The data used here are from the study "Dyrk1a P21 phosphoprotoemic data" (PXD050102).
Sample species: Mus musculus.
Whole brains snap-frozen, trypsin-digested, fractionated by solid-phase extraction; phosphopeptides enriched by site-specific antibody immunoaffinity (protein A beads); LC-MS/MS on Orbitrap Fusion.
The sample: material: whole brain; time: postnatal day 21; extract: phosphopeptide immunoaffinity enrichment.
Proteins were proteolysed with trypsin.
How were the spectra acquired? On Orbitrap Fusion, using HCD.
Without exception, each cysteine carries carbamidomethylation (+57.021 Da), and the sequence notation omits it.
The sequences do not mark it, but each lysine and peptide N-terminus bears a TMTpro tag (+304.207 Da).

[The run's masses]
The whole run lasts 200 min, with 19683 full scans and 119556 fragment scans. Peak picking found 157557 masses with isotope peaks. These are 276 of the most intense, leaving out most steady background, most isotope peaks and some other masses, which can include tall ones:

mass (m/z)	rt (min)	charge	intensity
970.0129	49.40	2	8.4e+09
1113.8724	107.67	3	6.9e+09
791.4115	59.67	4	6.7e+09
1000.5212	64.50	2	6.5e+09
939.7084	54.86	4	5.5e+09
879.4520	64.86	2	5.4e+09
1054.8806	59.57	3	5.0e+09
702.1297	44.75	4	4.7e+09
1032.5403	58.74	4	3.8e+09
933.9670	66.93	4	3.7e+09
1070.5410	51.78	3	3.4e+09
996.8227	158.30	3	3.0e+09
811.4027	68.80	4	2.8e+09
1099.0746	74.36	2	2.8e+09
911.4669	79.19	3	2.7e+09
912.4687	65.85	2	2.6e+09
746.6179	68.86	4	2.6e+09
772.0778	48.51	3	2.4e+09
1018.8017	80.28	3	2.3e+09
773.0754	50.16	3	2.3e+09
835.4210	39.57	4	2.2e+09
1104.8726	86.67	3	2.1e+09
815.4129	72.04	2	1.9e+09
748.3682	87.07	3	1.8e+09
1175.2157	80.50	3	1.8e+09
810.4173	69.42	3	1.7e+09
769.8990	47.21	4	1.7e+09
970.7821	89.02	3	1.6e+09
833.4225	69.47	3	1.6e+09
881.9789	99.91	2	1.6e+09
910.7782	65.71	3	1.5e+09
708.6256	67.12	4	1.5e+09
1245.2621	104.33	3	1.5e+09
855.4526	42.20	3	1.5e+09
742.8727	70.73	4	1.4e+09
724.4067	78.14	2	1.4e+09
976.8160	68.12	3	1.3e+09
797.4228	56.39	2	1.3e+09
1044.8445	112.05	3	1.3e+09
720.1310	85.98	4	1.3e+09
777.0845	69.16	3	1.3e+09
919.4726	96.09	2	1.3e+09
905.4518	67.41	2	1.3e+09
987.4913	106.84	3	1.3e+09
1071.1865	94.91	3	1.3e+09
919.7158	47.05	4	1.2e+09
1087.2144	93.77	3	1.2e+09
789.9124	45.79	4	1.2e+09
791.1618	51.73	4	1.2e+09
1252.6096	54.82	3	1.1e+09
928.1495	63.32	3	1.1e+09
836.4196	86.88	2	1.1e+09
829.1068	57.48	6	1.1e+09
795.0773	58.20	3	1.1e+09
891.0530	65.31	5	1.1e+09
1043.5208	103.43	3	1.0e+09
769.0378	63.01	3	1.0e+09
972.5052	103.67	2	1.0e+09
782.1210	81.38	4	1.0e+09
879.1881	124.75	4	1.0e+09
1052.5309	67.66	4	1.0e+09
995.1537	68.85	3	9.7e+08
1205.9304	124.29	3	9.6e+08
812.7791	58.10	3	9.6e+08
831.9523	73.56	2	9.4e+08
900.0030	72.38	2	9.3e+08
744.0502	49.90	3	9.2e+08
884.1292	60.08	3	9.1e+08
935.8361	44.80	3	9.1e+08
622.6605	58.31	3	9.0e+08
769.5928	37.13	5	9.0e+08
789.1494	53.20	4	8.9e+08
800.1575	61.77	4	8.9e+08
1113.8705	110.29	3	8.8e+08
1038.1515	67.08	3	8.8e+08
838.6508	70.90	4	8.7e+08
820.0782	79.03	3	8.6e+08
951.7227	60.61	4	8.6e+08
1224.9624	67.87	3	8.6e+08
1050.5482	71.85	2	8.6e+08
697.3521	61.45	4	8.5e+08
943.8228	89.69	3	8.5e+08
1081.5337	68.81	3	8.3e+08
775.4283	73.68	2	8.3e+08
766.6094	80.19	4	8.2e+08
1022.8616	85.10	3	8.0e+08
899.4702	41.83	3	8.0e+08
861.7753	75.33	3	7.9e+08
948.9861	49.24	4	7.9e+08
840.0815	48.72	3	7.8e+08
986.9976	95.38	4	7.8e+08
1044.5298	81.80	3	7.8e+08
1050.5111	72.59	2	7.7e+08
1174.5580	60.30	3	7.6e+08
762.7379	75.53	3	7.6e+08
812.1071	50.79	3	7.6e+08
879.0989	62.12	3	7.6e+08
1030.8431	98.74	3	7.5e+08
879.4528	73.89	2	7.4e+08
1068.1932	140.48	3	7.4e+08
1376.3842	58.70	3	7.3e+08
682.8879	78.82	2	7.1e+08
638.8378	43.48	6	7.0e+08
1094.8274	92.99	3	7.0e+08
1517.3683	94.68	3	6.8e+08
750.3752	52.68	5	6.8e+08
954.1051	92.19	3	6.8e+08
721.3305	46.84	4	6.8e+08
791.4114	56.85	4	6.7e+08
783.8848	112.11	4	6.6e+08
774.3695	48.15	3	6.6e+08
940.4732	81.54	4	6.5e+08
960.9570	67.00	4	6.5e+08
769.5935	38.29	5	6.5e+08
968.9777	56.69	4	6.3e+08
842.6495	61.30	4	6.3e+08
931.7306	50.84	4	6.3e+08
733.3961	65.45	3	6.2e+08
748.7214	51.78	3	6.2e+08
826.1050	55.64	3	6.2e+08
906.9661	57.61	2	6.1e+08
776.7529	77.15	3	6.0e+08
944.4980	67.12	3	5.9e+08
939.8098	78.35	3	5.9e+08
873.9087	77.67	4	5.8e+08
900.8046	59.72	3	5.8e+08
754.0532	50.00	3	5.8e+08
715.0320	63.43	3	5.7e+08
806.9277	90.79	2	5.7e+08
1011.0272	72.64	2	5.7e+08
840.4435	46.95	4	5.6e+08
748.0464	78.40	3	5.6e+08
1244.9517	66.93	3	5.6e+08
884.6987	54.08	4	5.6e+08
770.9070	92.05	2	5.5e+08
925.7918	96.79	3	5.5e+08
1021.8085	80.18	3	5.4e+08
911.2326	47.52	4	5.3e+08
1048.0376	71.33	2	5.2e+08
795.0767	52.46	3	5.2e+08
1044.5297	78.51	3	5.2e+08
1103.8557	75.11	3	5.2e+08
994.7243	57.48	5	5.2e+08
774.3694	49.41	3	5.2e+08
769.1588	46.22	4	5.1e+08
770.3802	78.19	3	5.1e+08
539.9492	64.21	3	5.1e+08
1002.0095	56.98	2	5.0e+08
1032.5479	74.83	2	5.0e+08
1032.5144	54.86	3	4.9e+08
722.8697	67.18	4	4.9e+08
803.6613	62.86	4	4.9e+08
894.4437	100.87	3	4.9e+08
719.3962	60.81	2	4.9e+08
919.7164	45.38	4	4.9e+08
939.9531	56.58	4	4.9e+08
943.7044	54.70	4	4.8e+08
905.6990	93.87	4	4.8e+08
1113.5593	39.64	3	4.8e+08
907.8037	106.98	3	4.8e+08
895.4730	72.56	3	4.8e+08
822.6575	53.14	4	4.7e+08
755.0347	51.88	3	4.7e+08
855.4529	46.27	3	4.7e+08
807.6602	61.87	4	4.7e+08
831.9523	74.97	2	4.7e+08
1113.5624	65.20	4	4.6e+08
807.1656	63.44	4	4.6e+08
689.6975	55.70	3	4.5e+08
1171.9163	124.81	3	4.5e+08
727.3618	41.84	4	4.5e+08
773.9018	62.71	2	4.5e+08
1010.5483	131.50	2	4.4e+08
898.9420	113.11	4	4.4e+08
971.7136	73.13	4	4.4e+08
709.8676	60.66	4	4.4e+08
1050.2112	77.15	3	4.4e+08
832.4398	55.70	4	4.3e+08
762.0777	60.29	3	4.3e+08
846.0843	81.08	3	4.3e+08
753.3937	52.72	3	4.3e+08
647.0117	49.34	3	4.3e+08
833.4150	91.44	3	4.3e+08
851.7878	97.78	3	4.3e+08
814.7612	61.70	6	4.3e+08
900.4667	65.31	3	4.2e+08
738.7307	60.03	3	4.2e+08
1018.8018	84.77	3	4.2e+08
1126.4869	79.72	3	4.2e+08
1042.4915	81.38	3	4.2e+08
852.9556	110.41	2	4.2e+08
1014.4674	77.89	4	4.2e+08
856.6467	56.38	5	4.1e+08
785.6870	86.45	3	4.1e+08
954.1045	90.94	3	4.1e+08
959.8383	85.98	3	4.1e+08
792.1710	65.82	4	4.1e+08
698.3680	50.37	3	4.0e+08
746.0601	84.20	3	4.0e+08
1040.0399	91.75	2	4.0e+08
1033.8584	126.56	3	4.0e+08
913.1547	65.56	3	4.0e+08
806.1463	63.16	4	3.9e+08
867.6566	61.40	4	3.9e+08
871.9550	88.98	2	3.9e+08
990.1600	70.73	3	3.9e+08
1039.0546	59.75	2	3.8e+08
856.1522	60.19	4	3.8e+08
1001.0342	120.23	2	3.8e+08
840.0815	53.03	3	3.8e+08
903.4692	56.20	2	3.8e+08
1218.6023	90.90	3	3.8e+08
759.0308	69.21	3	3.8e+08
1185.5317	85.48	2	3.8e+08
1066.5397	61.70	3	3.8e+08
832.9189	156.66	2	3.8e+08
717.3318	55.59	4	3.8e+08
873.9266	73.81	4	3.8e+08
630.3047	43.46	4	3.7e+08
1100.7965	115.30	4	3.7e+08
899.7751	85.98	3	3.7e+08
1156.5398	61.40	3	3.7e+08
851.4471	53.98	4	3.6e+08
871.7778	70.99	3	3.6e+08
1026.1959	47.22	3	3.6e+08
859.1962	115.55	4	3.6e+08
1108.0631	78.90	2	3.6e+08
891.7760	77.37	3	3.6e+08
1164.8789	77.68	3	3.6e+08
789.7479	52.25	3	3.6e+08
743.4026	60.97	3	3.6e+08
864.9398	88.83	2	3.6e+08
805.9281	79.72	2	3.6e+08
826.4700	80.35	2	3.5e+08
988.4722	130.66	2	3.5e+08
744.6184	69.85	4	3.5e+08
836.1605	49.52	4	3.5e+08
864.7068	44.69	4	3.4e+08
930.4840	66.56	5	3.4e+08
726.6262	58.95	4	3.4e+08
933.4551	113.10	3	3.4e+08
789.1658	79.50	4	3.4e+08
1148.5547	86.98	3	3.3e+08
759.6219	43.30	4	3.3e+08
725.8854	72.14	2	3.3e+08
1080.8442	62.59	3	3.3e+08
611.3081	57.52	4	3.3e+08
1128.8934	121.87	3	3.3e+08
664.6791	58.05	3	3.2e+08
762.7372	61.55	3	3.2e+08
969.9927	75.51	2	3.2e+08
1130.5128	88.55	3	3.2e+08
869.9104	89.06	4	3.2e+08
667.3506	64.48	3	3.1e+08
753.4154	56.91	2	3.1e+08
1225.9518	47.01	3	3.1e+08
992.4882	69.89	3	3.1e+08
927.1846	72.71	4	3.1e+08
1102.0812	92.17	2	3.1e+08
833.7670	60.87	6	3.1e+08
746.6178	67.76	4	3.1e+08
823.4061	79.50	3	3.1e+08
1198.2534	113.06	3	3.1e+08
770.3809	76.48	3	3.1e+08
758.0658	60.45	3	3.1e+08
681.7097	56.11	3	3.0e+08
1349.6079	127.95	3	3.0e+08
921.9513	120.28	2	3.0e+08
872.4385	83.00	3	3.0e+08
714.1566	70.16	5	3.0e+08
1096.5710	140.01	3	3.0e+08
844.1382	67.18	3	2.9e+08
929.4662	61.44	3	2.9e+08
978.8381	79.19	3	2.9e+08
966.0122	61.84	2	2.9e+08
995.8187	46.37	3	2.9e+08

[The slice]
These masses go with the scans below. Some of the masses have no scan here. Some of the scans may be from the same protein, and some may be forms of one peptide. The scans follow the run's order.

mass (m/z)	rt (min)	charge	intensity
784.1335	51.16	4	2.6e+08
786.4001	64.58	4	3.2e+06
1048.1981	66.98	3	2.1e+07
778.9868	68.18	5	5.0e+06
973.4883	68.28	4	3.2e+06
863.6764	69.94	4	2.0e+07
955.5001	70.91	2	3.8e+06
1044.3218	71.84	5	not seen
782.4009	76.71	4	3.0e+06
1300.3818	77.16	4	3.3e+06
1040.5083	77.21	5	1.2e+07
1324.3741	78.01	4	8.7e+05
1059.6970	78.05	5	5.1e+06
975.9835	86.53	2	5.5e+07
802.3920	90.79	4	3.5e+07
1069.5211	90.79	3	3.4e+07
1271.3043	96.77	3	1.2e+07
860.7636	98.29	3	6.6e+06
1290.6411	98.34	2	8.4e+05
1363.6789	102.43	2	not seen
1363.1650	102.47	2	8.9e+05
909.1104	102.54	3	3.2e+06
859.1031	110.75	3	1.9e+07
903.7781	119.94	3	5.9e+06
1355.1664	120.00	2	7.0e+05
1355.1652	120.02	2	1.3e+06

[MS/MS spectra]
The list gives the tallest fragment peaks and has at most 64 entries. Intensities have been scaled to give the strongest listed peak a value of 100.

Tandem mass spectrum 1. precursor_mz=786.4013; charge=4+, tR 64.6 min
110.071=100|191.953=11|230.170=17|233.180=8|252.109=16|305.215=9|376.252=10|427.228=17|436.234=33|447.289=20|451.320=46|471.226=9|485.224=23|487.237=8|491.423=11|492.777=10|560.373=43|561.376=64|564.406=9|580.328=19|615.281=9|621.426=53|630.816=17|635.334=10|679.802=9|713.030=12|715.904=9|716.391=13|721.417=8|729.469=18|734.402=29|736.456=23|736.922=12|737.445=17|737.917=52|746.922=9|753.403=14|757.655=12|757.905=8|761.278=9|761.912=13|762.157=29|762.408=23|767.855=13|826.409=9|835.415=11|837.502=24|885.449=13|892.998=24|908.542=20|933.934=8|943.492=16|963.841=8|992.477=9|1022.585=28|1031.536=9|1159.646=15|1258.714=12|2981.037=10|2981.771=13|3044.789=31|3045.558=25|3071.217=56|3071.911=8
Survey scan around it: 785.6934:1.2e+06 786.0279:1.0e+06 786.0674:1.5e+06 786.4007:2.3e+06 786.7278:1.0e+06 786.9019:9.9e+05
Top hit: S(ph)SSSVHLM(ox)EPQTTVVHNATDGIK (0.35); SSSS(ph)VHLM(ox)EPQTTVVHNATDGIK (0.25); SSS(ph)SVHLM(ox)EPQTTVVHNATDGIK (0.20); SS(ph)SSVHLM(ox)EPQTTVVHNATDGIK (0.15)
Positional isomers that this scan does not fully resolve.
Ions assigned (best match):
y1: 451.32
y2: 564.41
y3: 621.43
y4: 736.46
y5: 837.50
y6: 908.54
y7: 1022.59
y8: 1159.65
y8++: 580.33
y9: 1258.71
y14++: 893.00
b6++: 485.22
b8++: 615.28
b9++: 679.80
b15++: 992.48
b4-H3PO4: 635.33
b5-H3PO4: 734.40
b6-H3PO4++: 436.23
b7-H3PO4++: 492.78
b9-H3PO4++: 630.82
b14-H2O++: 933.93
b15-H3PO4++: 943.49
precursor-H3PO4++++: 761.91
int. HN: 252.11
immonium H: 110.07
whole tag: 305.22
precursor-H3PO4++++ isotope: 762.16
precursor-H3PO4++++ 2nd isotope: 762.41

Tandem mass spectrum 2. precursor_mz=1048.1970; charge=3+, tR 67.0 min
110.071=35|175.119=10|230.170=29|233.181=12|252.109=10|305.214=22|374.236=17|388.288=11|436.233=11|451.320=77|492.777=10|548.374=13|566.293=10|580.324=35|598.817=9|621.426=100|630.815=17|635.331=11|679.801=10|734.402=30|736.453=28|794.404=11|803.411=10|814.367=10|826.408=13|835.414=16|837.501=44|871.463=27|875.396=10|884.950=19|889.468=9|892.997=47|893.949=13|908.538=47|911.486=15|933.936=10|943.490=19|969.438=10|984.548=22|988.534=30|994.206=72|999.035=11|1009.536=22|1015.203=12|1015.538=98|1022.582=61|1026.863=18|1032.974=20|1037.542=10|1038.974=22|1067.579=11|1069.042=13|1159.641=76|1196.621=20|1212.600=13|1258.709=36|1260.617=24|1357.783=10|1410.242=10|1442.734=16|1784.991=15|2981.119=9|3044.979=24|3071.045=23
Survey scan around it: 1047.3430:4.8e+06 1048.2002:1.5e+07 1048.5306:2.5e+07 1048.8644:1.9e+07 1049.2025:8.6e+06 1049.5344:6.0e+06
Top hit: S(ph)SSSVHLM(ox)EPQTTVVHNATDGIK (0.95)
Ions assigned:
y1: 451.32
y3: 621.43
y4: 736.45
y5: 837.50
y6: 908.54
y7: 1022.58
y8: 1159.64
y8++: 580.32
y9: 1258.71
y10: 1357.78
y14: 1784.99
y14++: 893.00
b6: 969.44
b9++: 679.80
b4-H3PO4: 635.33
b5-H3PO4: 734.40
b5-H2O: 814.37
b6-H3PO4: 871.46
b6-H3PO4++: 436.23
b7-H3PO4: 984.55
b7-H3PO4++: 492.78
b8-H3PO4++: 566.29
b9-H3PO4: 1260.62
b9-H3PO4++: 630.82
b14-H3PO4++: 893.95
b14-H2O++: 933.94
b15-H3PO4++: 943.49
b17-H3PO4++: 1069.04
b20-H3PO4++: 1212.60
precursor-H3PO4+++: 1015.54
precursor-CH4SO+++: 1026.86
int. HN: 252.11
immonium H: 110.07
whole tag: 305.21

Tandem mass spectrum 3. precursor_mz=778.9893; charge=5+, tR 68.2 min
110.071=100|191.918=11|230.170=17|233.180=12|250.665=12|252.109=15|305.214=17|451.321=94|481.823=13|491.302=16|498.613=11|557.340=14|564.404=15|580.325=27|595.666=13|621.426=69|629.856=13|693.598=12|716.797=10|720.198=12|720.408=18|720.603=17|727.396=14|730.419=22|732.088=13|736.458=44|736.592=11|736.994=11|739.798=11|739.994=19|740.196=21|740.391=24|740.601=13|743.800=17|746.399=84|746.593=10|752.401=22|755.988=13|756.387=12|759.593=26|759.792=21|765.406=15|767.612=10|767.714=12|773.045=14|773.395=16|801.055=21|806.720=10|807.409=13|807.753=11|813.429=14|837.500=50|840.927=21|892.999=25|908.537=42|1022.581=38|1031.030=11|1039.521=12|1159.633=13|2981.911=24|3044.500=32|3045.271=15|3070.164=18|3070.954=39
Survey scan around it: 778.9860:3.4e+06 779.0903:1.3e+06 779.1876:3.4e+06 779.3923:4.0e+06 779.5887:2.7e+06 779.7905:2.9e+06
Top hit: RKS(ph)SS(ph)S(ph)VHLM(ox)EPQTTVVHNATDGIK (0.40); RKS(ph)S(ph)SS(ph)VHLM(ox)EPQTTVVHNATDGIK (0.30); RKS(ph)S(ph)S(ph)SVHLM(ox)EPQTTVVHNATDGIK (0.20); another sequence or form (0.10)
Positional isomers that this scan does not fully resolve.
Ions assigned (best match):
y1: 451.32
y2: 564.40
y3: 621.43
y4: 736.46
y5: 837.50
y6: 908.54
y7: 1022.58
y8: 1159.63
y8++: 580.33
y9++: 629.86
y14++: 893.00
y14+++: 595.67
y16++: 1031.03
b3-H3PO4++: 481.82
immonium H: 110.07
whole tag: 305.21

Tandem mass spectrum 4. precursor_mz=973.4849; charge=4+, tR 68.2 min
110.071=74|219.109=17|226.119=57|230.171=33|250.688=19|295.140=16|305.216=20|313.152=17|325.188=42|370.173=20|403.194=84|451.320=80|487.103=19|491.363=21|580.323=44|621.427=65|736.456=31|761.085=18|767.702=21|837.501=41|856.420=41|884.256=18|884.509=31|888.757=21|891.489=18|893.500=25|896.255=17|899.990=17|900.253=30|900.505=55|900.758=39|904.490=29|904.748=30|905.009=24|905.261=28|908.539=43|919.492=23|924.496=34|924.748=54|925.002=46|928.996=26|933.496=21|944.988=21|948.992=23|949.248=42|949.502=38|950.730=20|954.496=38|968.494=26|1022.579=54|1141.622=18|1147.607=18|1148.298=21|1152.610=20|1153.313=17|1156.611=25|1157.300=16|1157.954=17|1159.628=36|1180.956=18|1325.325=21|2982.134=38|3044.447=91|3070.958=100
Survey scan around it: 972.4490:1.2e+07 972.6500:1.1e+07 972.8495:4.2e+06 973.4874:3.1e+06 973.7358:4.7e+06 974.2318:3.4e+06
Top hit: RKSS(ph)S(ph)S(ph)VHLM(ox)EPQTTVVHNATDGIK (0.15); RKS(ph)S(ph)SS(ph)VHLM(ox)EPQTTVVHNATDGIK (0.10); RKS(ph)SS(ph)S(ph)VHLM(ox)EPQTTVVHNATDGIK (0.10); RKS(ph)S(ph)S(ph)SVHLM(ox)EPQTTVVHNATDGIK (0.10); another sequence or form (0.55)
Positional isomers that this scan does not fully resolve.
Ions assigned (best match):
y1: 451.32
y3: 621.43
y4: 736.46
y5: 837.50
y6: 908.54
y7: 1022.58
y8++: 580.32
y8-H2O: 1141.62
precursor-H3PO4++++: 948.99
immonium H: 110.07
whole tag: 305.22
precursor-H3PO4++++ isotope: 949.25
precursor-H3PO4++++ 2nd isotope: 949.50

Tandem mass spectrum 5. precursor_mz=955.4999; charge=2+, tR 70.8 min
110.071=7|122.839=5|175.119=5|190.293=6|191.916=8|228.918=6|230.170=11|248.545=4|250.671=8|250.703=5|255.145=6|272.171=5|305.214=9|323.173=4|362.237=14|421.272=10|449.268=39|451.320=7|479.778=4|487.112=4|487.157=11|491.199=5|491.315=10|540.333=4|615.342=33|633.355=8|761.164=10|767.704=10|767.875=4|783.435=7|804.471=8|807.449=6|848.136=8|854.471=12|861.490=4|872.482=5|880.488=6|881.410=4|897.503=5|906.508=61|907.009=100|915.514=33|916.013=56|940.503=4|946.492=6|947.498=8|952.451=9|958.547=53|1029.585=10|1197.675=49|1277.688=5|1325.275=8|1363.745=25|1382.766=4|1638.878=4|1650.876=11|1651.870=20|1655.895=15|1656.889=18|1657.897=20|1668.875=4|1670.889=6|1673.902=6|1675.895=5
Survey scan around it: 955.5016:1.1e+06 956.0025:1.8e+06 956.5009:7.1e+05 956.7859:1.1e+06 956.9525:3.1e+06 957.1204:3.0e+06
Top hit: GSPS(ph)PAAPGPPAGPLPR (0.99)
Ions assigned:
y1: 175.12
y2: 272.17
y8: 804.47
y9: 861.49
y10: 958.55
y10++: 479.78
y11: 1029.59
y13: 1197.68
b1: 362.24
b2: 449.27
b6: 881.41
b7: 952.45
y2-NH3: 255.15
y15-H3PO4: 1363.75
b4-H3PO4: 615.34
b6-H3PO4: 783.44
b7-H3PO4: 854.47
a2: 421.27
precursor-H3PO4++: 906.51
precursor-H2O++: 946.49
int. APGP: 323.17
whole tag: 305.21
precursor-H3PO4++ isotope: 907.01

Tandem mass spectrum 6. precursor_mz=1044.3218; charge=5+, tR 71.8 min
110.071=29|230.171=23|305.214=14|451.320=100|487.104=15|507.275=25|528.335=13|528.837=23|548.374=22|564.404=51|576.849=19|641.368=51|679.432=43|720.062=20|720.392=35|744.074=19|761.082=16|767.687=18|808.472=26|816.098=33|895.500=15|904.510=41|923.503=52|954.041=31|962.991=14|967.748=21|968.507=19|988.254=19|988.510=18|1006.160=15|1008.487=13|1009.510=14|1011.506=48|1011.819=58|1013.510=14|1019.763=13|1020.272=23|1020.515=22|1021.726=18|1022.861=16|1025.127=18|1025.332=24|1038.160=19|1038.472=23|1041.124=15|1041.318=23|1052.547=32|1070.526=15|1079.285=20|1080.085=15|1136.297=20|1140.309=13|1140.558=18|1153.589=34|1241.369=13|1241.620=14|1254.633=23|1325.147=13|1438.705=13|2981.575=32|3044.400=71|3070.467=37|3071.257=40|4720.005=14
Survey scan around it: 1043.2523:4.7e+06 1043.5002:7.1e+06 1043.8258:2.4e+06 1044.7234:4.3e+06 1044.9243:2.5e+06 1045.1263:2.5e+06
Top hit: SDGGVKEPQTTVVHNATDGIKGSTES(ph)CNTTTEDEDLK (0.25); SDGGVKEPQTTVVHNATDGIKGS(ph)TESCNTTTEDEDLK (0.25); SDGGVKEPQTTVVHNAT(ph)DGIKGSTESCNTTTEDEDLK (0.15); SDGGVKEPQTTVVHNATDGIKGST(ph)ESCNTTTEDEDLK (0.10); another sequence or form (0.25)
Positional isomers that this scan does not fully resolve.
Ions assigned (best match):
y1: 451.32
y2: 564.40
y3: 679.43
y4: 808.47
y5: 923.50
y6: 1052.55
y7: 1153.59
y8: 1254.63
b2: 507.28
b5: 720.39
b6++: 576.85
b7++: 641.37
b12++: 904.51
b13++: 954.04
b15+++: 720.06
b12-H2O++: 895.50
immonium H: 110.07
whole tag: 305.21

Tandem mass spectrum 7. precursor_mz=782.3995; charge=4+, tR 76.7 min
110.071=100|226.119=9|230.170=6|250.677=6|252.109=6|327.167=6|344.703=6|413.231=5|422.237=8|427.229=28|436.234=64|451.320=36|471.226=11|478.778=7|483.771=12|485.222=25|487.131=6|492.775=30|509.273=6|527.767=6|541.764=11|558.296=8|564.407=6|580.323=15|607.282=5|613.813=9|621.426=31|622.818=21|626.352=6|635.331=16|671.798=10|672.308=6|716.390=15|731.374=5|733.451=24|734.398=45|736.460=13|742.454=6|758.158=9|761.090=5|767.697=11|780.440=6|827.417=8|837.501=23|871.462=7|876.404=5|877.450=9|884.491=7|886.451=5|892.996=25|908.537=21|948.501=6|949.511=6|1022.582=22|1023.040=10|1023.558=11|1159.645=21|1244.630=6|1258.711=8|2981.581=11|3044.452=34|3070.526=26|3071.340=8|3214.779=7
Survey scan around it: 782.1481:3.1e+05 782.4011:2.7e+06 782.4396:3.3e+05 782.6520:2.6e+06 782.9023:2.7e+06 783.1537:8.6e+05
Top hit: S(ph)SSSVHLMEPQTTVVHNATDGIK (0.30); SSSS(ph)VHLMEPQTTVVHNATDGIK (0.30); SSS(ph)SVHLMEPQTTVVHNATDGIK (0.20); SS(ph)SSVHLMEPQTTVVHNATDGIK (0.20)
Positional isomers that this scan does not fully resolve.
Ions assigned (best match):
y1: 451.32
y2: 564.41
y3: 621.43
y4: 736.46
y5: 837.50
y6: 908.54
y7: 1022.58
y8: 1159.65
y8++: 580.32
y9: 1258.71
y12++: 780.44
y14++: 893.00
y16++: 1023.04
b6++: 485.22
b7++: 541.76
b8++: 607.28
y14-NH3++: 884.49
b4-H3PO4: 635.33
b5-H3PO4: 734.40
b6-H3PO4: 871.46
b6-H3PO4++: 436.23
b7-H3PO4++: 492.78
b8-H3PO4++: 558.30
b9-H3PO4: 1244.63
b9-H3PO4++: 622.82
b13-H2O++: 876.40
int. PQ: 226.12
int. HN: 252.11
int. PQT: 327.17
int. LMEP: 471.23
int. PQTTVV: 626.35
immonium H: 110.07

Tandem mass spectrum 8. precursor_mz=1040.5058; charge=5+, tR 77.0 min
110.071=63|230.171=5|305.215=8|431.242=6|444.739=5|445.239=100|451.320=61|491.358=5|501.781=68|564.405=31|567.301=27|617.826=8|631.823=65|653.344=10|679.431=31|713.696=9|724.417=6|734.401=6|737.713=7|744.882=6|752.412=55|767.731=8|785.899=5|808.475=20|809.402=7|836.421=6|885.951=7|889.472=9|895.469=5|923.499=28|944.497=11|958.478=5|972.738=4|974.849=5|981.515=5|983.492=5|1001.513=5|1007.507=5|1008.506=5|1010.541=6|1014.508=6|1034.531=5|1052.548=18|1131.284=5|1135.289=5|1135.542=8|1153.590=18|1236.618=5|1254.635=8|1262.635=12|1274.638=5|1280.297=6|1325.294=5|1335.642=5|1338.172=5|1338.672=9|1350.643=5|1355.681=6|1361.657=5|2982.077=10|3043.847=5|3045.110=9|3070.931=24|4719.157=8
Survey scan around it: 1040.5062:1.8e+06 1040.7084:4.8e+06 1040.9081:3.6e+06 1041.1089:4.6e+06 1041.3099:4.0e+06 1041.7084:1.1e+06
Top hit: SSSSVHLMEPQT(ph)TVVHNATDGIKGSTESCNTTTEDEDLK (0.70); SSSSVHLMEPQTT(ph)VVHNATDGIKGSTESCNTTTEDEDLK (0.05); another sequence or form (0.25)
Positional isomers that this scan does not fully resolve.
Ions assigned (best match):
y1: 451.32
y2: 564.41
y3: 679.43
y4: 808.48
y5: 923.50
y6: 1052.55
y7: 1153.59
y8: 1254.64
y9: 1355.68
b4: 653.34
b5: 752.41
b6: 889.47
b6++: 445.24
b7++: 501.78
b8++: 567.30
b9: 1262.64
b9++: 631.82
y6-H2O: 1034.53
y8-H2O: 1236.62
y9-NH3: 1338.67
y19-H2O++: 1338.17
b5-H2O: 734.40
b12-H3PO4++: 785.90
b13-H3PO4++: 836.42
b14-H3PO4++: 885.95
a5: 724.42
immonium H: 110.07
whole tag: 305.22

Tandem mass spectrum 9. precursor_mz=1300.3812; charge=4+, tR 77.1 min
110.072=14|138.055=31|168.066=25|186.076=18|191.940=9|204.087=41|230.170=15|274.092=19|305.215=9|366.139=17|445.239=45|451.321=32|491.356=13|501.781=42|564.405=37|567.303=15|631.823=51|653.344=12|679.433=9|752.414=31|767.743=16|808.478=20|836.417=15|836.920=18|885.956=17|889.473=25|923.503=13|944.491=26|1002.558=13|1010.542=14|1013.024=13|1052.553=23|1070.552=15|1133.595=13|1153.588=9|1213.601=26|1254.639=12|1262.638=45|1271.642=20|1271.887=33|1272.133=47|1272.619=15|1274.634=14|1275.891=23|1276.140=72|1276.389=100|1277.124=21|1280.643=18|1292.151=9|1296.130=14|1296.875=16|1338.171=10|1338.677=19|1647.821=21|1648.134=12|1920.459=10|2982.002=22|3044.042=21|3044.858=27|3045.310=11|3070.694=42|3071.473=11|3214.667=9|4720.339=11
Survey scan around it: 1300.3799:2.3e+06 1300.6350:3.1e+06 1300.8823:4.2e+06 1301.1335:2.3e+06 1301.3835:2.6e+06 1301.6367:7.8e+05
Top hit: SSSSVHLMEPQTTVVHNATDGIKGS(ph)TESCNTTTEDEDLK (0.30); SSSSVHLMEPQTTVVHNATDGIKGSTES(ph)CNTTTEDEDLK (0.30); SSSSVHLMEPQTTVVHNATDGIKGST(ph)ESCNTTTEDEDLK (0.15); SSSSVHLMEPQTTVVHNATDGIKGSTESCNT(ph)TTEDEDLK (0.10)
Positional isomers that this scan does not fully resolve.
Ions assigned (best match):
y1: 451.32
y2: 564.41
y3: 679.43
y4: 808.48
y5: 923.50
y6: 1052.55
y7: 1153.59
y8: 1254.64
b4: 653.34
b5: 752.41
b6: 889.47
b6++: 445.24
b7: 1002.56
b7++: 501.78
b8: 1133.60
b8++: 567.30
b9: 1262.64
b9++: 631.82
b15++: 944.49
b16++: 1013.02
b20++: 1213.60
y19-H3PO4++: 1338.17
b13-H2O++: 836.42
b13-NH3++: 836.92
b14-H2O++: 885.96
precursor-H3PO4++++: 1275.89
precursor-NH3++++: 1296.13
immonium H: 110.07
whole tag: 305.22
precursor-H3PO4++++ isotope: 1276.14
precursor-H3PO4++++ 2nd isotope: 1276.39
y19-H3PO4++ isotope: 1338.68

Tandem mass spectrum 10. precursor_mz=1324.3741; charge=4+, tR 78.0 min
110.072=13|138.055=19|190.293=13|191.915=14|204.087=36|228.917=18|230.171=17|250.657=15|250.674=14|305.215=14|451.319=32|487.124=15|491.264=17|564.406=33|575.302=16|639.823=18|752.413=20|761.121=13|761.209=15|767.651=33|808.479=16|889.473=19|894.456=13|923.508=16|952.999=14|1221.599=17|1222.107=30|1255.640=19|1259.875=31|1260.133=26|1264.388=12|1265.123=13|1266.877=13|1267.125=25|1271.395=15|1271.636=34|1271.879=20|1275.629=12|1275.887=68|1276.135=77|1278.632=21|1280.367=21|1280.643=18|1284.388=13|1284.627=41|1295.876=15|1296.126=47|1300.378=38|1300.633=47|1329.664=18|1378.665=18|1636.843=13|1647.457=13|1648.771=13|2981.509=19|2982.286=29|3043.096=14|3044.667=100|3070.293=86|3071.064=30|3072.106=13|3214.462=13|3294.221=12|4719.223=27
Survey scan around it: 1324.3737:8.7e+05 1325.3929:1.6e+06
Top hit: not identified

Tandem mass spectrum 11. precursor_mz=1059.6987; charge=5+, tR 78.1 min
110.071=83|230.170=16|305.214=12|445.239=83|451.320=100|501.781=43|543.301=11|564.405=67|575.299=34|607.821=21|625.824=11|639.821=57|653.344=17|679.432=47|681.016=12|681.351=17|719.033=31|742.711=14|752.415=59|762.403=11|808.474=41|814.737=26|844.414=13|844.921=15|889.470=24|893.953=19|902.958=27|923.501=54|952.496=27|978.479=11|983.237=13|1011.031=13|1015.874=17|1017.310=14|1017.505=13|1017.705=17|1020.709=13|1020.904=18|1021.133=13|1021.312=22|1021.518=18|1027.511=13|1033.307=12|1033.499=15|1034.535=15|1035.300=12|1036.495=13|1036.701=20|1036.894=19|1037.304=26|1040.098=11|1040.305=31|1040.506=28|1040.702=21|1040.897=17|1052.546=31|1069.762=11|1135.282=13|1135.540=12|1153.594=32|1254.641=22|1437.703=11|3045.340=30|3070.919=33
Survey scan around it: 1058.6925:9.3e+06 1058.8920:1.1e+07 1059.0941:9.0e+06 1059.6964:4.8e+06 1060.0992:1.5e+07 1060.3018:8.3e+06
Top hit: SSSSVHLM(ox)EPQTTVVHNATDGIKGS(ph)TES(ph)CNTTTEDEDLK (0.10); SSSSVHLM(ox)EPQTTVVHNAT(ph)DGIKGS(ph)TESCNTTTEDEDLK (0.05); SSSSVHLM(ox)EPQTTVVHNAT(ph)DGIKGSTES(ph)CNTTTEDEDLK (0.05); SSSSVHLM(ox)EPQTT(ph)VVHNATDGIKGS(ph)TESCNTTTEDEDLK (0.05); another sequence or form (0.75)
Positional isomers that this scan does not fully resolve.
Ions assigned (best match):
y1: 451.32
y2: 564.41
y3: 679.43
y4: 808.47
y5: 923.50
y6: 1052.55
y7: 1153.59
y8: 1254.64
b4: 653.34
b5: 752.42
b6: 889.47
b6++: 445.24
b7++: 501.78
b8++: 575.30
b9++: 639.82
b14++: 902.96
b15++: 952.50
b16+++: 681.02
b17+++: 719.03
b18+++: 742.71
b20+++: 814.74
b13-H2O++: 844.41
b14-H2O++: 893.95
precursor-H3PO4^5: 1040.10
immonium H: 110.07
whole tag: 305.21
b16+++ isotope: 681.35
b13-H2O++ isotope: 844.92
precursor-H3PO4^5 isotope: 1040.31
precursor-H3PO4^5 2nd isotope: 1040.51
precursor-H3PO4^5 3rd isotope: 1040.70

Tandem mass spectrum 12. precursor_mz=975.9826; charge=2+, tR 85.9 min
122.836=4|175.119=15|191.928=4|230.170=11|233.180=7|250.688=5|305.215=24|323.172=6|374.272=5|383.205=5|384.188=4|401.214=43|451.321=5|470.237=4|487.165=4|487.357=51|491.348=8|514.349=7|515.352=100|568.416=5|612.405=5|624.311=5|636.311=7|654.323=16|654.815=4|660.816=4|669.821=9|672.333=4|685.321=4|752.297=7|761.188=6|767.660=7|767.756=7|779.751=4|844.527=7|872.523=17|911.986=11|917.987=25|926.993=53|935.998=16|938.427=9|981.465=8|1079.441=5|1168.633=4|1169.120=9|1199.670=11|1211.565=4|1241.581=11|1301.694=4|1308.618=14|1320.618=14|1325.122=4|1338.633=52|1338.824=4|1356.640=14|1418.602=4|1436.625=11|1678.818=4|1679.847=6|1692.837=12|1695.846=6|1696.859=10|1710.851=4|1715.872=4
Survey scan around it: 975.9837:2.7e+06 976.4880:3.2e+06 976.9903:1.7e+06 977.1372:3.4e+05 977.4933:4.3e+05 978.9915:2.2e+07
Top hit: PLPPYPTEPSS(ph)PER (0.80); another sequence or form (0.20)
Ions assigned:
y1: 175.12
y3: 401.21
y6: 752.30
y9: 1079.44
y12: 1436.63
b2: 515.35
b3: 612.41
b5: 872.52
b8: 1199.67
y3-H2O: 383.21
y3-NH3: 384.19
y4-H3PO4: 470.24
y6-H3PO4: 654.32
y9-H3PO4: 981.47
y11-H3PO4: 1241.58
y12-H3PO4: 1338.63
y12-H2O: 1418.60
y12-H3PO4++: 669.82
a1: 374.27
a2: 487.36
a5: 844.53
precursor-H3PO4++: 926.99
int. PPYPTE: 685.32
whole tag: 305.22

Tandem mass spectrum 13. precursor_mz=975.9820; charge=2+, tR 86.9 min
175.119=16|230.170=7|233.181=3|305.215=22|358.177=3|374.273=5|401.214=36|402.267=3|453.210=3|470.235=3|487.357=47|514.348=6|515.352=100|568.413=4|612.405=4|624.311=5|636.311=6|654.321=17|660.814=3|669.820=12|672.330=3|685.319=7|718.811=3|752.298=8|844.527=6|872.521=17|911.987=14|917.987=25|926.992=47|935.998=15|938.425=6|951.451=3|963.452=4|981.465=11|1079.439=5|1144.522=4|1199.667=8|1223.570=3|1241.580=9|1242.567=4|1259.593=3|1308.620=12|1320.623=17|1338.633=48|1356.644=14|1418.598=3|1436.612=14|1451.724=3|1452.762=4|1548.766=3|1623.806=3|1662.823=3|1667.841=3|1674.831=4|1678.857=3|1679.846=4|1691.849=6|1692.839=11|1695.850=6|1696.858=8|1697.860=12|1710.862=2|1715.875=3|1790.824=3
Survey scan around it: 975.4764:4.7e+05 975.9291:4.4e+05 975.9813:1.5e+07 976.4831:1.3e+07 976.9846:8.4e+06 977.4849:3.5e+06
Top hit: PLPPYPTEPSS(ph)PER (0.98)
Ions assigned:
y1: 175.12
y3: 401.21
y6: 752.30
y9: 1079.44
y12: 1436.61
y12++: 718.81
b1: 402.27
b2: 515.35
b3: 612.41
b5: 872.52
b8: 1199.67
y4-H3PO4: 470.24
y6-H3PO4: 654.32
y9-H3PO4: 981.47
y10-H3PO4: 1144.52
y11-H3PO4: 1241.58
y12-H3PO4: 1338.63
y12-H2O: 1418.60
y12-H3PO4++: 669.82
y13-H3PO4: 1451.72
b11-H3PO4: 1452.76
b13-H3PO4: 1678.86
a1: 374.27
a2: 487.36
a5: 844.53
precursor-H3PO4++: 926.99
int. PPY: 358.18
int. PPYPTE: 685.32
whole tag: 305.22

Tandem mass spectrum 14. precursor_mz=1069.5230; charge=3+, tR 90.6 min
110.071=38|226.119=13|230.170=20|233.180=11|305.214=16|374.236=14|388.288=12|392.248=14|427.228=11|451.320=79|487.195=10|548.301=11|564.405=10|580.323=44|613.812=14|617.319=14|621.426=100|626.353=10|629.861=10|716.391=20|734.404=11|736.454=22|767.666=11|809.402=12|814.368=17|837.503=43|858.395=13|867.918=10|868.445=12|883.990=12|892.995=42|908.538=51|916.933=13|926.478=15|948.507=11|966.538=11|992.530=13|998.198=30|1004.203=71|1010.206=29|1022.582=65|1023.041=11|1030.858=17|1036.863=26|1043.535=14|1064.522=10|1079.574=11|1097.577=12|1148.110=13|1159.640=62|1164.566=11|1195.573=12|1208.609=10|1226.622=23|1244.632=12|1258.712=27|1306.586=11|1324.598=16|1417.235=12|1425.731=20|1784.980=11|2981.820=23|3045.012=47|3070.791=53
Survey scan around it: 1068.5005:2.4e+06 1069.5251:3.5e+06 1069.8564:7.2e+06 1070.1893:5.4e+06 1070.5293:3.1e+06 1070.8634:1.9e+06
Compared with scan 2, the neutral mass is about 63.98 Da heavier. Recurring here: scan 2's y5, y6, y7, y8, y8++, y9, y14 and y14++.
Top hit: SSS(ph)S(ph)VHLMEPQTTVVHNATDGIK (0.60); SS(ph)SS(ph)VHLMEPQTTVVHNATDGIK (0.35)
Positional isomers that this scan does not fully resolve.
Ions assigned (best match):
y1: 451.32
y2: 564.41
y3: 621.43
y4: 736.45
y5: 837.50
y6: 908.54
y7: 1022.58
y8: 1159.64
y8++: 580.32
y9: 1258.71
y9++: 629.86
y14: 1784.98
y14++: 893.00
y16++: 1023.04
y17++: 1079.57
y18++: 1148.11
b1: 392.25
y14-H2O++: 883.99
y15-H2O++: 948.51
b3-H3PO4: 548.30
b5-H3PO4: 814.37
b9-H3PO4: 1324.60
precursor-H3PO4+++: 1036.86
int. PQ: 226.12
int. PQTTVV: 626.35
immonium H: 110.07
whole tag: 305.21

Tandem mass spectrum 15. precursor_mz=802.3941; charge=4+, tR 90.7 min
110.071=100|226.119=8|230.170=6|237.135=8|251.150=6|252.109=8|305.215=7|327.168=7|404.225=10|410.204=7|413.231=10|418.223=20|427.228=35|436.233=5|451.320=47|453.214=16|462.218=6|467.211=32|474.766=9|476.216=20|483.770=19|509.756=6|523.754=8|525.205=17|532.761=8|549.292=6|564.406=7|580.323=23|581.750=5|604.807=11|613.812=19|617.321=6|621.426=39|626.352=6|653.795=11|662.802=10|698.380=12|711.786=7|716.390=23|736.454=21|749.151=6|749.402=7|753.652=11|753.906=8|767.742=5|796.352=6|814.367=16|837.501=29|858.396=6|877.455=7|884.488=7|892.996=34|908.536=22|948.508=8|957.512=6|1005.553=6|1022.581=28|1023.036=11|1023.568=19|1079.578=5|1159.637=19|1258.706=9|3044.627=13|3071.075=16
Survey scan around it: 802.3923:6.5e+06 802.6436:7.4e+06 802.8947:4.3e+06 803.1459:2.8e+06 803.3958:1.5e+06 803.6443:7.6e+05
Top hit: SS(ph)SS(ph)VHLMEPQTTVVHNATDGIK (0.25); SSS(ph)S(ph)VHLMEPQTTVVHNATDGIK (0.20); S(ph)SSS(ph)VHLMEPQTTVVHNATDGIK (0.15); SS(ph)S(ph)SVHLMEPQTTVVHNATDGIK (0.10); another sequence or form (0.30)
Positional isomers that this scan does not fully resolve.
Ions assigned (best match):
y1: 451.32
y2: 564.41
y3: 621.43
y4: 736.45
y5: 837.50
y6: 908.54
y7: 1022.58
y8: 1159.64
y8++: 580.32
y9: 1258.71
y14++: 893.00
y15++: 957.51
y16++: 1023.04
y17++: 1079.58
b6++: 525.21
b7++: 581.75
b9++: 711.79
y7-NH3: 1005.55
y14-NH3++: 884.49
y15-H2O++: 948.51
b5-H3PO4: 814.37
b6-H3PO4++: 476.22
b7-H3PO4++: 532.76
b9-H3PO4++: 662.80
int. PQ: 226.12
int. VH: 237.14
int. HL: 251.15
int. HN: 252.11
int. PQT: 327.17
int. PQTTVV: 626.35
immonium H: 110.07
whole tag: 305.22

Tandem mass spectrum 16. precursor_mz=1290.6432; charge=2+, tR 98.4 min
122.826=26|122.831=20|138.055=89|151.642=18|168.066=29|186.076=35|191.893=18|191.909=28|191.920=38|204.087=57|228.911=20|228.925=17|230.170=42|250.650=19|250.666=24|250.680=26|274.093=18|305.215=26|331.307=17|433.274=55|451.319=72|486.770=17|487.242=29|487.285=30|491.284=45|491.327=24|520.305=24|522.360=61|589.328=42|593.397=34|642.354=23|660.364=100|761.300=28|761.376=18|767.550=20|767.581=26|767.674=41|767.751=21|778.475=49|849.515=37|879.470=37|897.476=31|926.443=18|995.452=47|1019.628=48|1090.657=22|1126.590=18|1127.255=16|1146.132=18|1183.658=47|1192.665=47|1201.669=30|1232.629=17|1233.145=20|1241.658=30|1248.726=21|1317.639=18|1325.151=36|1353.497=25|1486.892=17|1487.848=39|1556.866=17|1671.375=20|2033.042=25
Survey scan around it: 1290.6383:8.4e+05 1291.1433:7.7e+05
Top hit: QSS(ph)APAS(ph)PAASAAGLAGQAAK (0.98)
Ions assigned:
y1: 451.32
y2: 522.36
y3: 593.40
y5: 778.48
y6: 849.52
y8: 1019.63
y9: 1090.66
y11: 1248.73
y14: 1487.85
b1: 433.27
b2: 520.31
b6: 926.44
y15-H3PO4: 1556.87
b3-H3PO4: 589.33
b4-H3PO4: 660.36
b7-H3PO4: 995.45
precursor-H3PO4++: 1241.66
whole tag: 305.22

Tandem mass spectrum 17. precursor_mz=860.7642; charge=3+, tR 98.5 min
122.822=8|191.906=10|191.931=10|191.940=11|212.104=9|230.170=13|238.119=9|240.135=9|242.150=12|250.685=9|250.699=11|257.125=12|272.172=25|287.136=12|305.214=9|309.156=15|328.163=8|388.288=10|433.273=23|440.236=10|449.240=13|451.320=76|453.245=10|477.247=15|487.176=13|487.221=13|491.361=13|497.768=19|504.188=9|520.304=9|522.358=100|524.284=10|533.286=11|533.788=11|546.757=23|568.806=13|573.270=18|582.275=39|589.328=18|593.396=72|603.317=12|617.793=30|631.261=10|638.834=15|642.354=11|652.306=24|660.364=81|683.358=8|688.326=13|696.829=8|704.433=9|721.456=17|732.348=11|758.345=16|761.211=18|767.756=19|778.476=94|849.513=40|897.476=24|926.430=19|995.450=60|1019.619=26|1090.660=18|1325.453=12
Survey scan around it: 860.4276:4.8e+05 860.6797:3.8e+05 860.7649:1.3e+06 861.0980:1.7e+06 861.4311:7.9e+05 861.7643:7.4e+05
The same neutral mass as scan 16, at another charge and at about the same time. Recurring here: scan 16's b6, y1, y2, y3, y5, y6, y8 and y9.
Top hit: QSS(ph)APAS(ph)PAASAAGLAGQAAK (0.95)
Ions assigned:
y1: 451.32
y2: 522.36
y3: 593.40
y4: 721.46
y5: 778.48
y6: 849.51
y8: 1019.62
y9: 1090.66
b1: 433.27
b2: 520.30
b4: 758.35
b6: 926.43
y4-NH3: 704.43
b3-H3PO4: 589.33
b4-H3PO4: 660.36
b7-H3PO4: 995.45
int. APA: 240.14
int. AGL: 242.15
int. AGQ: 257.13
int. SAAG: 287.14
int. AGQA: 328.16
int. PAS(ph)PA: 504.19
whole tag: 305.21

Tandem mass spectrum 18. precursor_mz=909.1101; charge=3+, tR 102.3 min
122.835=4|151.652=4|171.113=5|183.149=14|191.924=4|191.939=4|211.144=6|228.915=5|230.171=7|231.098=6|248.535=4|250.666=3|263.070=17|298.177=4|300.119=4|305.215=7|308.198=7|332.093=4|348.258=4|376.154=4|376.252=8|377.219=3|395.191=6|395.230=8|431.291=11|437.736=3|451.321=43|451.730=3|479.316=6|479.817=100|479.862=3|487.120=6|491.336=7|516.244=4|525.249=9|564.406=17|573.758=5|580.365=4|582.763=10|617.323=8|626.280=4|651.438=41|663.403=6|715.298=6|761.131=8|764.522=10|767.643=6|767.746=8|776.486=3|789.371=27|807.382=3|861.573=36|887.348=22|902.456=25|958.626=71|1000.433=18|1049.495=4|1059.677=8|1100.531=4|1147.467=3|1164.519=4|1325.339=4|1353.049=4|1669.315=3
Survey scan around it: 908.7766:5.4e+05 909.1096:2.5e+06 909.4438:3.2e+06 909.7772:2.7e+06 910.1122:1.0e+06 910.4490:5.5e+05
Top hit: AGS(ph)DGDIM(ox)DSSTETPPISIK (0.99)
Ions assigned:
y1: 451.32
y2: 564.41
y3: 651.44
y4: 764.52
y5: 861.57
y5++: 431.29
y6: 958.63
y6++: 479.82
y7: 1059.68
b1: 376.25
b4: 715.30
b6: 887.35
b7: 1000.43
b8: 1147.47
b4-H3PO4: 617.32
b6-H3PO4: 789.37
b7-H3PO4: 902.46
b8-H3PO4: 1049.50
b9-H3PO4: 1164.52
a1: 348.26
int. PI-CO: 183.15
int. PI: 211.14
int. TE: 231.10
int. M(ox)D: 263.07
int. PIS: 298.18
int. PPI: 308.20
int. DIM(ox): 376.15
int. PPIS: 395.23
whole tag: 305.22

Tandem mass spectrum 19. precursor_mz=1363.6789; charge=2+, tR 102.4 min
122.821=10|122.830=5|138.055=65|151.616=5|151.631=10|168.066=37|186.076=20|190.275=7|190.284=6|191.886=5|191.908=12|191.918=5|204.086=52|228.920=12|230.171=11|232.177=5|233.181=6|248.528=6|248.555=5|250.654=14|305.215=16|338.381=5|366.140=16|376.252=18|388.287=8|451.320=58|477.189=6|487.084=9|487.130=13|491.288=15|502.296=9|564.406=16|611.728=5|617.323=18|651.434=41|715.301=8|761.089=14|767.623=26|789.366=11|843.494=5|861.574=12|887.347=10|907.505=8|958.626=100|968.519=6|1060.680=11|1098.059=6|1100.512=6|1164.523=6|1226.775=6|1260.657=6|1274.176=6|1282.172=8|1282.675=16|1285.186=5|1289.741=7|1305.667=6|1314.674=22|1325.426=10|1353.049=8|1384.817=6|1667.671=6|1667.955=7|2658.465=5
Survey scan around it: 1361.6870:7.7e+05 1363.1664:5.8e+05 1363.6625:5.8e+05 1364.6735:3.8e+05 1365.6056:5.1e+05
Top hit: AGS(ph)DGDIM(ox)DSSTETPPISIK with an M+1 precursor (0.99)
Ions assigned:
y1: 451.32
y2: 564.41
y3: 651.43
y5: 861.57
y6: 958.63
b1: 376.25
b4: 715.30
b6: 887.35
b3-H3PO4: 502.30
b4-H3PO4: 617.32
b6-H3PO4: 789.37
b9-H3PO4: 1164.52
whole tag: 305.22

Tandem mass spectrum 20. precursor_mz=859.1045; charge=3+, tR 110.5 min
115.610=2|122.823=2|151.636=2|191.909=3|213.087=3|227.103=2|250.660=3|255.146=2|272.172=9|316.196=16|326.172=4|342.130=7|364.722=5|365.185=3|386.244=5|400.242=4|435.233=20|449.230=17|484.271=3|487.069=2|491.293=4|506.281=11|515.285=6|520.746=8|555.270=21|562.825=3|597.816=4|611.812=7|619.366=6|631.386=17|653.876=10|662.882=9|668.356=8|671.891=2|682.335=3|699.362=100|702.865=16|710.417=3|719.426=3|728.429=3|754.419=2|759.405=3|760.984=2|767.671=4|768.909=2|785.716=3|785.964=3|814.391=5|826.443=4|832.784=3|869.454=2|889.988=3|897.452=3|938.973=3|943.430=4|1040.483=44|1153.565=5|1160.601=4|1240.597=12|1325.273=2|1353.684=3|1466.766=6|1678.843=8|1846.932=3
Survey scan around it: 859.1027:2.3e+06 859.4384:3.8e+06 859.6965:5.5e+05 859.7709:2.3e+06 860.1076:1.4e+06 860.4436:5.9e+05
Top hit: RTS(ph)PAPDILSLPEDPCLGPR (0.90); RT(ph)SPAPDILSLPEDPCLGPR (0.10)
Positional isomers that this scan does not fully resolve.
Ions assigned (best match):
y2: 272.17
y6: 699.36
y7: 814.39
y8: 943.43
y9: 1040.48
y9++: 520.75
y10: 1153.57
y11: 1240.60
y12: 1353.68
y13: 1466.77
y15: 1678.84
y17: 1846.93
b3++: 365.19
b5: 897.45
b5++: 449.23
b7++: 555.27
b8++: 611.81
b9++: 668.36
b14++: 938.97
y2-NH3: 255.15
y6-NH3: 682.34
b3-H3PO4: 631.39
b3-H3PO4++: 316.20
b4-H3PO4++: 364.72
b5-H3PO4++: 400.24
b7-H3PO4++: 506.28
b8-H3PO4++: 562.83
b9-H3PO4++: 619.37
b10-H3PO4++: 662.88
b10-H2O++: 702.87
b11-H3PO4++: 719.43
b11-H2O++: 759.41
b14-H3PO4++: 889.99
a5: 869.45
precursor-H3PO4+++: 826.44
int. PD: 213.09
int. PE: 227.10
int. PDI: 326.17
int. PED: 342.13

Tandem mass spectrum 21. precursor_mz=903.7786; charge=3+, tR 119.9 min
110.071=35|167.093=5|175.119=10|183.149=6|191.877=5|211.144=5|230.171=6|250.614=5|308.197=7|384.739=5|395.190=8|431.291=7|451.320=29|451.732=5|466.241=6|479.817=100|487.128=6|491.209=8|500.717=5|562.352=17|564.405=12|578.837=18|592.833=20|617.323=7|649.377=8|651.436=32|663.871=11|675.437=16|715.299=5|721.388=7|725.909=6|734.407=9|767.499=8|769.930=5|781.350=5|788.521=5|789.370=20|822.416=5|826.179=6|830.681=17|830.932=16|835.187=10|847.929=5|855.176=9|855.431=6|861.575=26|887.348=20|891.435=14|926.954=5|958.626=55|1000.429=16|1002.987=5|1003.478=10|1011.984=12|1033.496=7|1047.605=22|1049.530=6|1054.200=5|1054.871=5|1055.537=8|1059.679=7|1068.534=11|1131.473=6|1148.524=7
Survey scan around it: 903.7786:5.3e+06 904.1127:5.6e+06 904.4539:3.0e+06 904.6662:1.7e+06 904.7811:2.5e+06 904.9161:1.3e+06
Relative to scan 18, this peptide measures about 15.99 Da lighter. The peaks in common include scan 18's y1, y2, y3, y5, y5++, y6, y6++ and y7. Moved by the same mass: scan 18's b8 to 1131.47.
Top hit: AGS(ph)DGDIMDSSTETPPISIK (0.99)
Ions assigned:
y1: 451.32
y2: 564.41
y3: 651.44
y5: 861.58
y5++: 431.29
y6: 958.63
y6++: 479.82
y7: 1059.68
y17++: 1055.54
b4: 715.30
b6: 887.35
b7: 1000.43
b8: 1131.47
b4-H3PO4: 617.32
b6-H3PO4: 789.37
b8-H3PO4: 1033.50
b9-H3PO4: 1148.52
int. PI-CO: 183.15
int. PI: 211.14
int. PPI: 308.20

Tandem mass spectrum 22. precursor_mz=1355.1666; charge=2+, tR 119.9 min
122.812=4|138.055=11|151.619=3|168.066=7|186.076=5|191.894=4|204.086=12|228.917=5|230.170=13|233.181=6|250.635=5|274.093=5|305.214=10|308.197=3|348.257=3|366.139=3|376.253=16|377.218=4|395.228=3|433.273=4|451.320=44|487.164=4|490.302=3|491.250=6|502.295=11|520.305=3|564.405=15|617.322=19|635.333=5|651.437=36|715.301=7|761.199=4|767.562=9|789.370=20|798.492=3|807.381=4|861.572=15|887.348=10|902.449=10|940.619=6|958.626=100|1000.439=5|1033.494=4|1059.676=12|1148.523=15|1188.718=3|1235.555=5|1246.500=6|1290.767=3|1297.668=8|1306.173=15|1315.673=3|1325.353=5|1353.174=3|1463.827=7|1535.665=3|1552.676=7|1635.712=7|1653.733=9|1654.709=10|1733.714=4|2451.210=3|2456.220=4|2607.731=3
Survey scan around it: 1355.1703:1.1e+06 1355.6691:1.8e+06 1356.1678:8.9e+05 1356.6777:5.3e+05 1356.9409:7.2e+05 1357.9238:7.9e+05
Same neutral mass as scan 21, at another charge and at about the same time. The peaks in common include scan 21's b6, b7, y1, y2, y3, y5, y6 and y7.
Top hit: AGS(ph)DGDIMDSSTETPPISIK (0.99)
Ions assigned:
y1: 451.32
y2: 564.41
y3: 651.44
y5: 861.57
y6: 958.63
y7: 1059.68
y8: 1188.72
y11: 1463.83
b1: 376.25
b2: 433.27
b4: 715.30
b6: 887.35
b7: 1000.44
b9: 1246.50
y6-H2O: 940.62
b3-H3PO4: 502.30
b4-H3PO4: 617.32
b6-H3PO4: 789.37
b7-H3PO4: 902.45
b8-H3PO4: 1033.49
b9-H3PO4: 1148.52
b10-H3PO4: 1235.56
b13-H3PO4: 1552.68
b14-H3PO4: 1653.73
a1: 348.26
precursor-H3PO4++: 1306.17
int. PPI: 308.20
int. PPIS: 395.23
whole tag: 305.21

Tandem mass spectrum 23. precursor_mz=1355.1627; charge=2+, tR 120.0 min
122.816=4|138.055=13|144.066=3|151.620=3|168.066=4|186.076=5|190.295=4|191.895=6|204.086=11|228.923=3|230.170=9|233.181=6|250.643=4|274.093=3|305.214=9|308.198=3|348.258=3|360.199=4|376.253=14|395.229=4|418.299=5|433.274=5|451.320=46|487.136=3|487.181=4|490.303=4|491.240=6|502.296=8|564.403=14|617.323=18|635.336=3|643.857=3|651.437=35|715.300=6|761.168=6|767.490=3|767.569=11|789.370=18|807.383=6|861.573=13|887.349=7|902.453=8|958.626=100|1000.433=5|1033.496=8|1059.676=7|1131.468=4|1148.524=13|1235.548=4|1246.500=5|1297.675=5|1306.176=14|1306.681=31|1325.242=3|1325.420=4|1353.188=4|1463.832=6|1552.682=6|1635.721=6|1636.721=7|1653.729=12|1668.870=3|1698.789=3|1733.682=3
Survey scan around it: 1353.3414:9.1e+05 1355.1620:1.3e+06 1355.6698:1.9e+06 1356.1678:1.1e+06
The same neutral mass as scan 21, at another charge and at about the same time. The peaks in common include that scan's b7, b8, y1, y2, y3, y5, y6 and y7.
Top hit: AGS(ph)DGDIMDSSTETPPISIK (0.99)
Ions assigned:
y1: 451.32
y2: 564.40
y3: 651.44
y5: 861.57
y6: 958.63
y7: 1059.68
y11: 1463.83
b1: 376.25
b2: 433.27
b4: 715.30
b6: 887.35
b7: 1000.43
b8: 1131.47
b9: 1246.50
b3-H3PO4: 502.30
b4-H3PO4: 617.32
b6-H3PO4: 789.37
b7-H3PO4: 902.45
b8-H3PO4: 1033.50
b9-H3PO4: 1148.52
b10-H3PO4: 1235.55
b13-H3PO4: 1552.68
b14-H3PO4: 1653.73
b14-H2O: 1733.68
a1: 348.26
precursor-H3PO4++: 1306.18
int. PPI: 308.20
int. PPIS: 395.23
whole tag: 305.21
precursor-H3PO4++ isotope: 1306.68

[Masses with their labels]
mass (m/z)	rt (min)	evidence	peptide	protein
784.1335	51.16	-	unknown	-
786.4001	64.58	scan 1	S(ph)SSSVHLM(ox)EPQTTVVHNATDGIK (site uncertain)	Camk2g
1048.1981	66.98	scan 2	S(ph)SSSVHLM(ox)EPQTTVVHNATDGIK	Camk2g
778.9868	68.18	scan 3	RKS(ph)SS(ph)S(ph)VHLM(ox)EPQTTVVHNATDGIK (site uncertain)	Camk2g
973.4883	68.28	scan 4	RKSS(ph)S(ph)S(ph)VHLM(ox)EPQTTVVHNATDGIK (only a guess)	Camk2g, if the peptide is right
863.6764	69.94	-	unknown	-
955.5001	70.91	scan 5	GSPS(ph)PAAPGPPAGPLPR	Carmil2 (or a close relative)
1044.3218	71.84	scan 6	SDGGVKEPQTTVVHNATDGIKGSTES(ph)CNTTTEDEDLK (only a guess)	a variant or close relative of Camk2g, if the peptide is right
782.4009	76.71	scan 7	S(ph)SSSVHLMEPQTTVVHNATDGIK (site uncertain)	Camk2g
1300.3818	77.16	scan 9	SSSSVHLMEPQTTVVHNATDGIKGS(ph)TESCNTTTEDEDLK (site uncertain)	Camk2g
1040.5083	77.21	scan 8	SSSSVHLMEPQT(ph)TVVHNATDGIKGSTESCNTTTEDEDLK (uncertain)	Camk2g, if the peptide is right
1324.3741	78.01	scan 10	unknown	-
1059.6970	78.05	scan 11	SSSSVHLM(ox)EPQTTVVHNATDGIKGS(ph)TES(ph)CNTTTEDEDLK (only a guess)	Camk2g, if the peptide is right
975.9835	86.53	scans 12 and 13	PLPPYPTEPSS(ph)PER	Carmil2 (or a close relative)
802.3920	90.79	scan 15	SS(ph)SS(ph)VHLMEPQTTVVHNATDGIK (only a guess)	Camk2g, if the peptide is right
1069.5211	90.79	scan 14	SSS(ph)S(ph)VHLMEPQTTVVHNATDGIK (site uncertain)	Camk2g
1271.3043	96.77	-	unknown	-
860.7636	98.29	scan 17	QSS(ph)APAS(ph)PAASAAGLAGQAAK	Camk2g
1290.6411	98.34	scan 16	QSS(ph)APAS(ph)PAASAAGLAGQAAK	Camk2g
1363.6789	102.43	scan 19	AGS(ph)DGDIM(ox)DSSTETPPISIK with an M+1 precursor	Carmil2 (or a close relative)
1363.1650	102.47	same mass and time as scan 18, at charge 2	AGS(ph)DGDIM(ox)DSSTETPPISIK	Carmil2 (or a close relative)
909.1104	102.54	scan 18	AGS(ph)DGDIM(ox)DSSTETPPISIK	Carmil2 (or a close relative)
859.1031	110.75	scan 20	RTS(ph)PAPDILSLPEDPCLGPR (site uncertain)	Carmil2 (or a close relative)
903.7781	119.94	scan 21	AGS(ph)DGDIMDSSTETPPISIK	Carmil2 (or a close relative)
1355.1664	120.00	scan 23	AGS(ph)DGDIMDSSTETPPISIK	Carmil2 (or a close relative)
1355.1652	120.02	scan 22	AGS(ph)DGDIMDSSTETPPISIK	Carmil2 (or a close relative)

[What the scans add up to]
- Scans 1, 2, 3, 7, 9, 14, 16 and 17: 4 peptides of Calcium/calmodulin-dependent protein kinase II gamma (Camk2g, A0A286YCB8). These scans cover residues 125-145 and 159-199 of its 224 residues. Scans 4, 6, 8, 11 and 15 may belong here too.
- Scans 5, 13, 18, 19, 20, 21, 22 and 23: 4 peptides of Isoform 2 of Capping protein, Arp2/3 and myosin-I linker protein 2 (Carmil2, Q3V3V9-2). These scans cover residues 320-336, 574-593, 654-673 and 709-722 of its 738 residues. Each could also come from a close relative. Scan 12 may belong here too.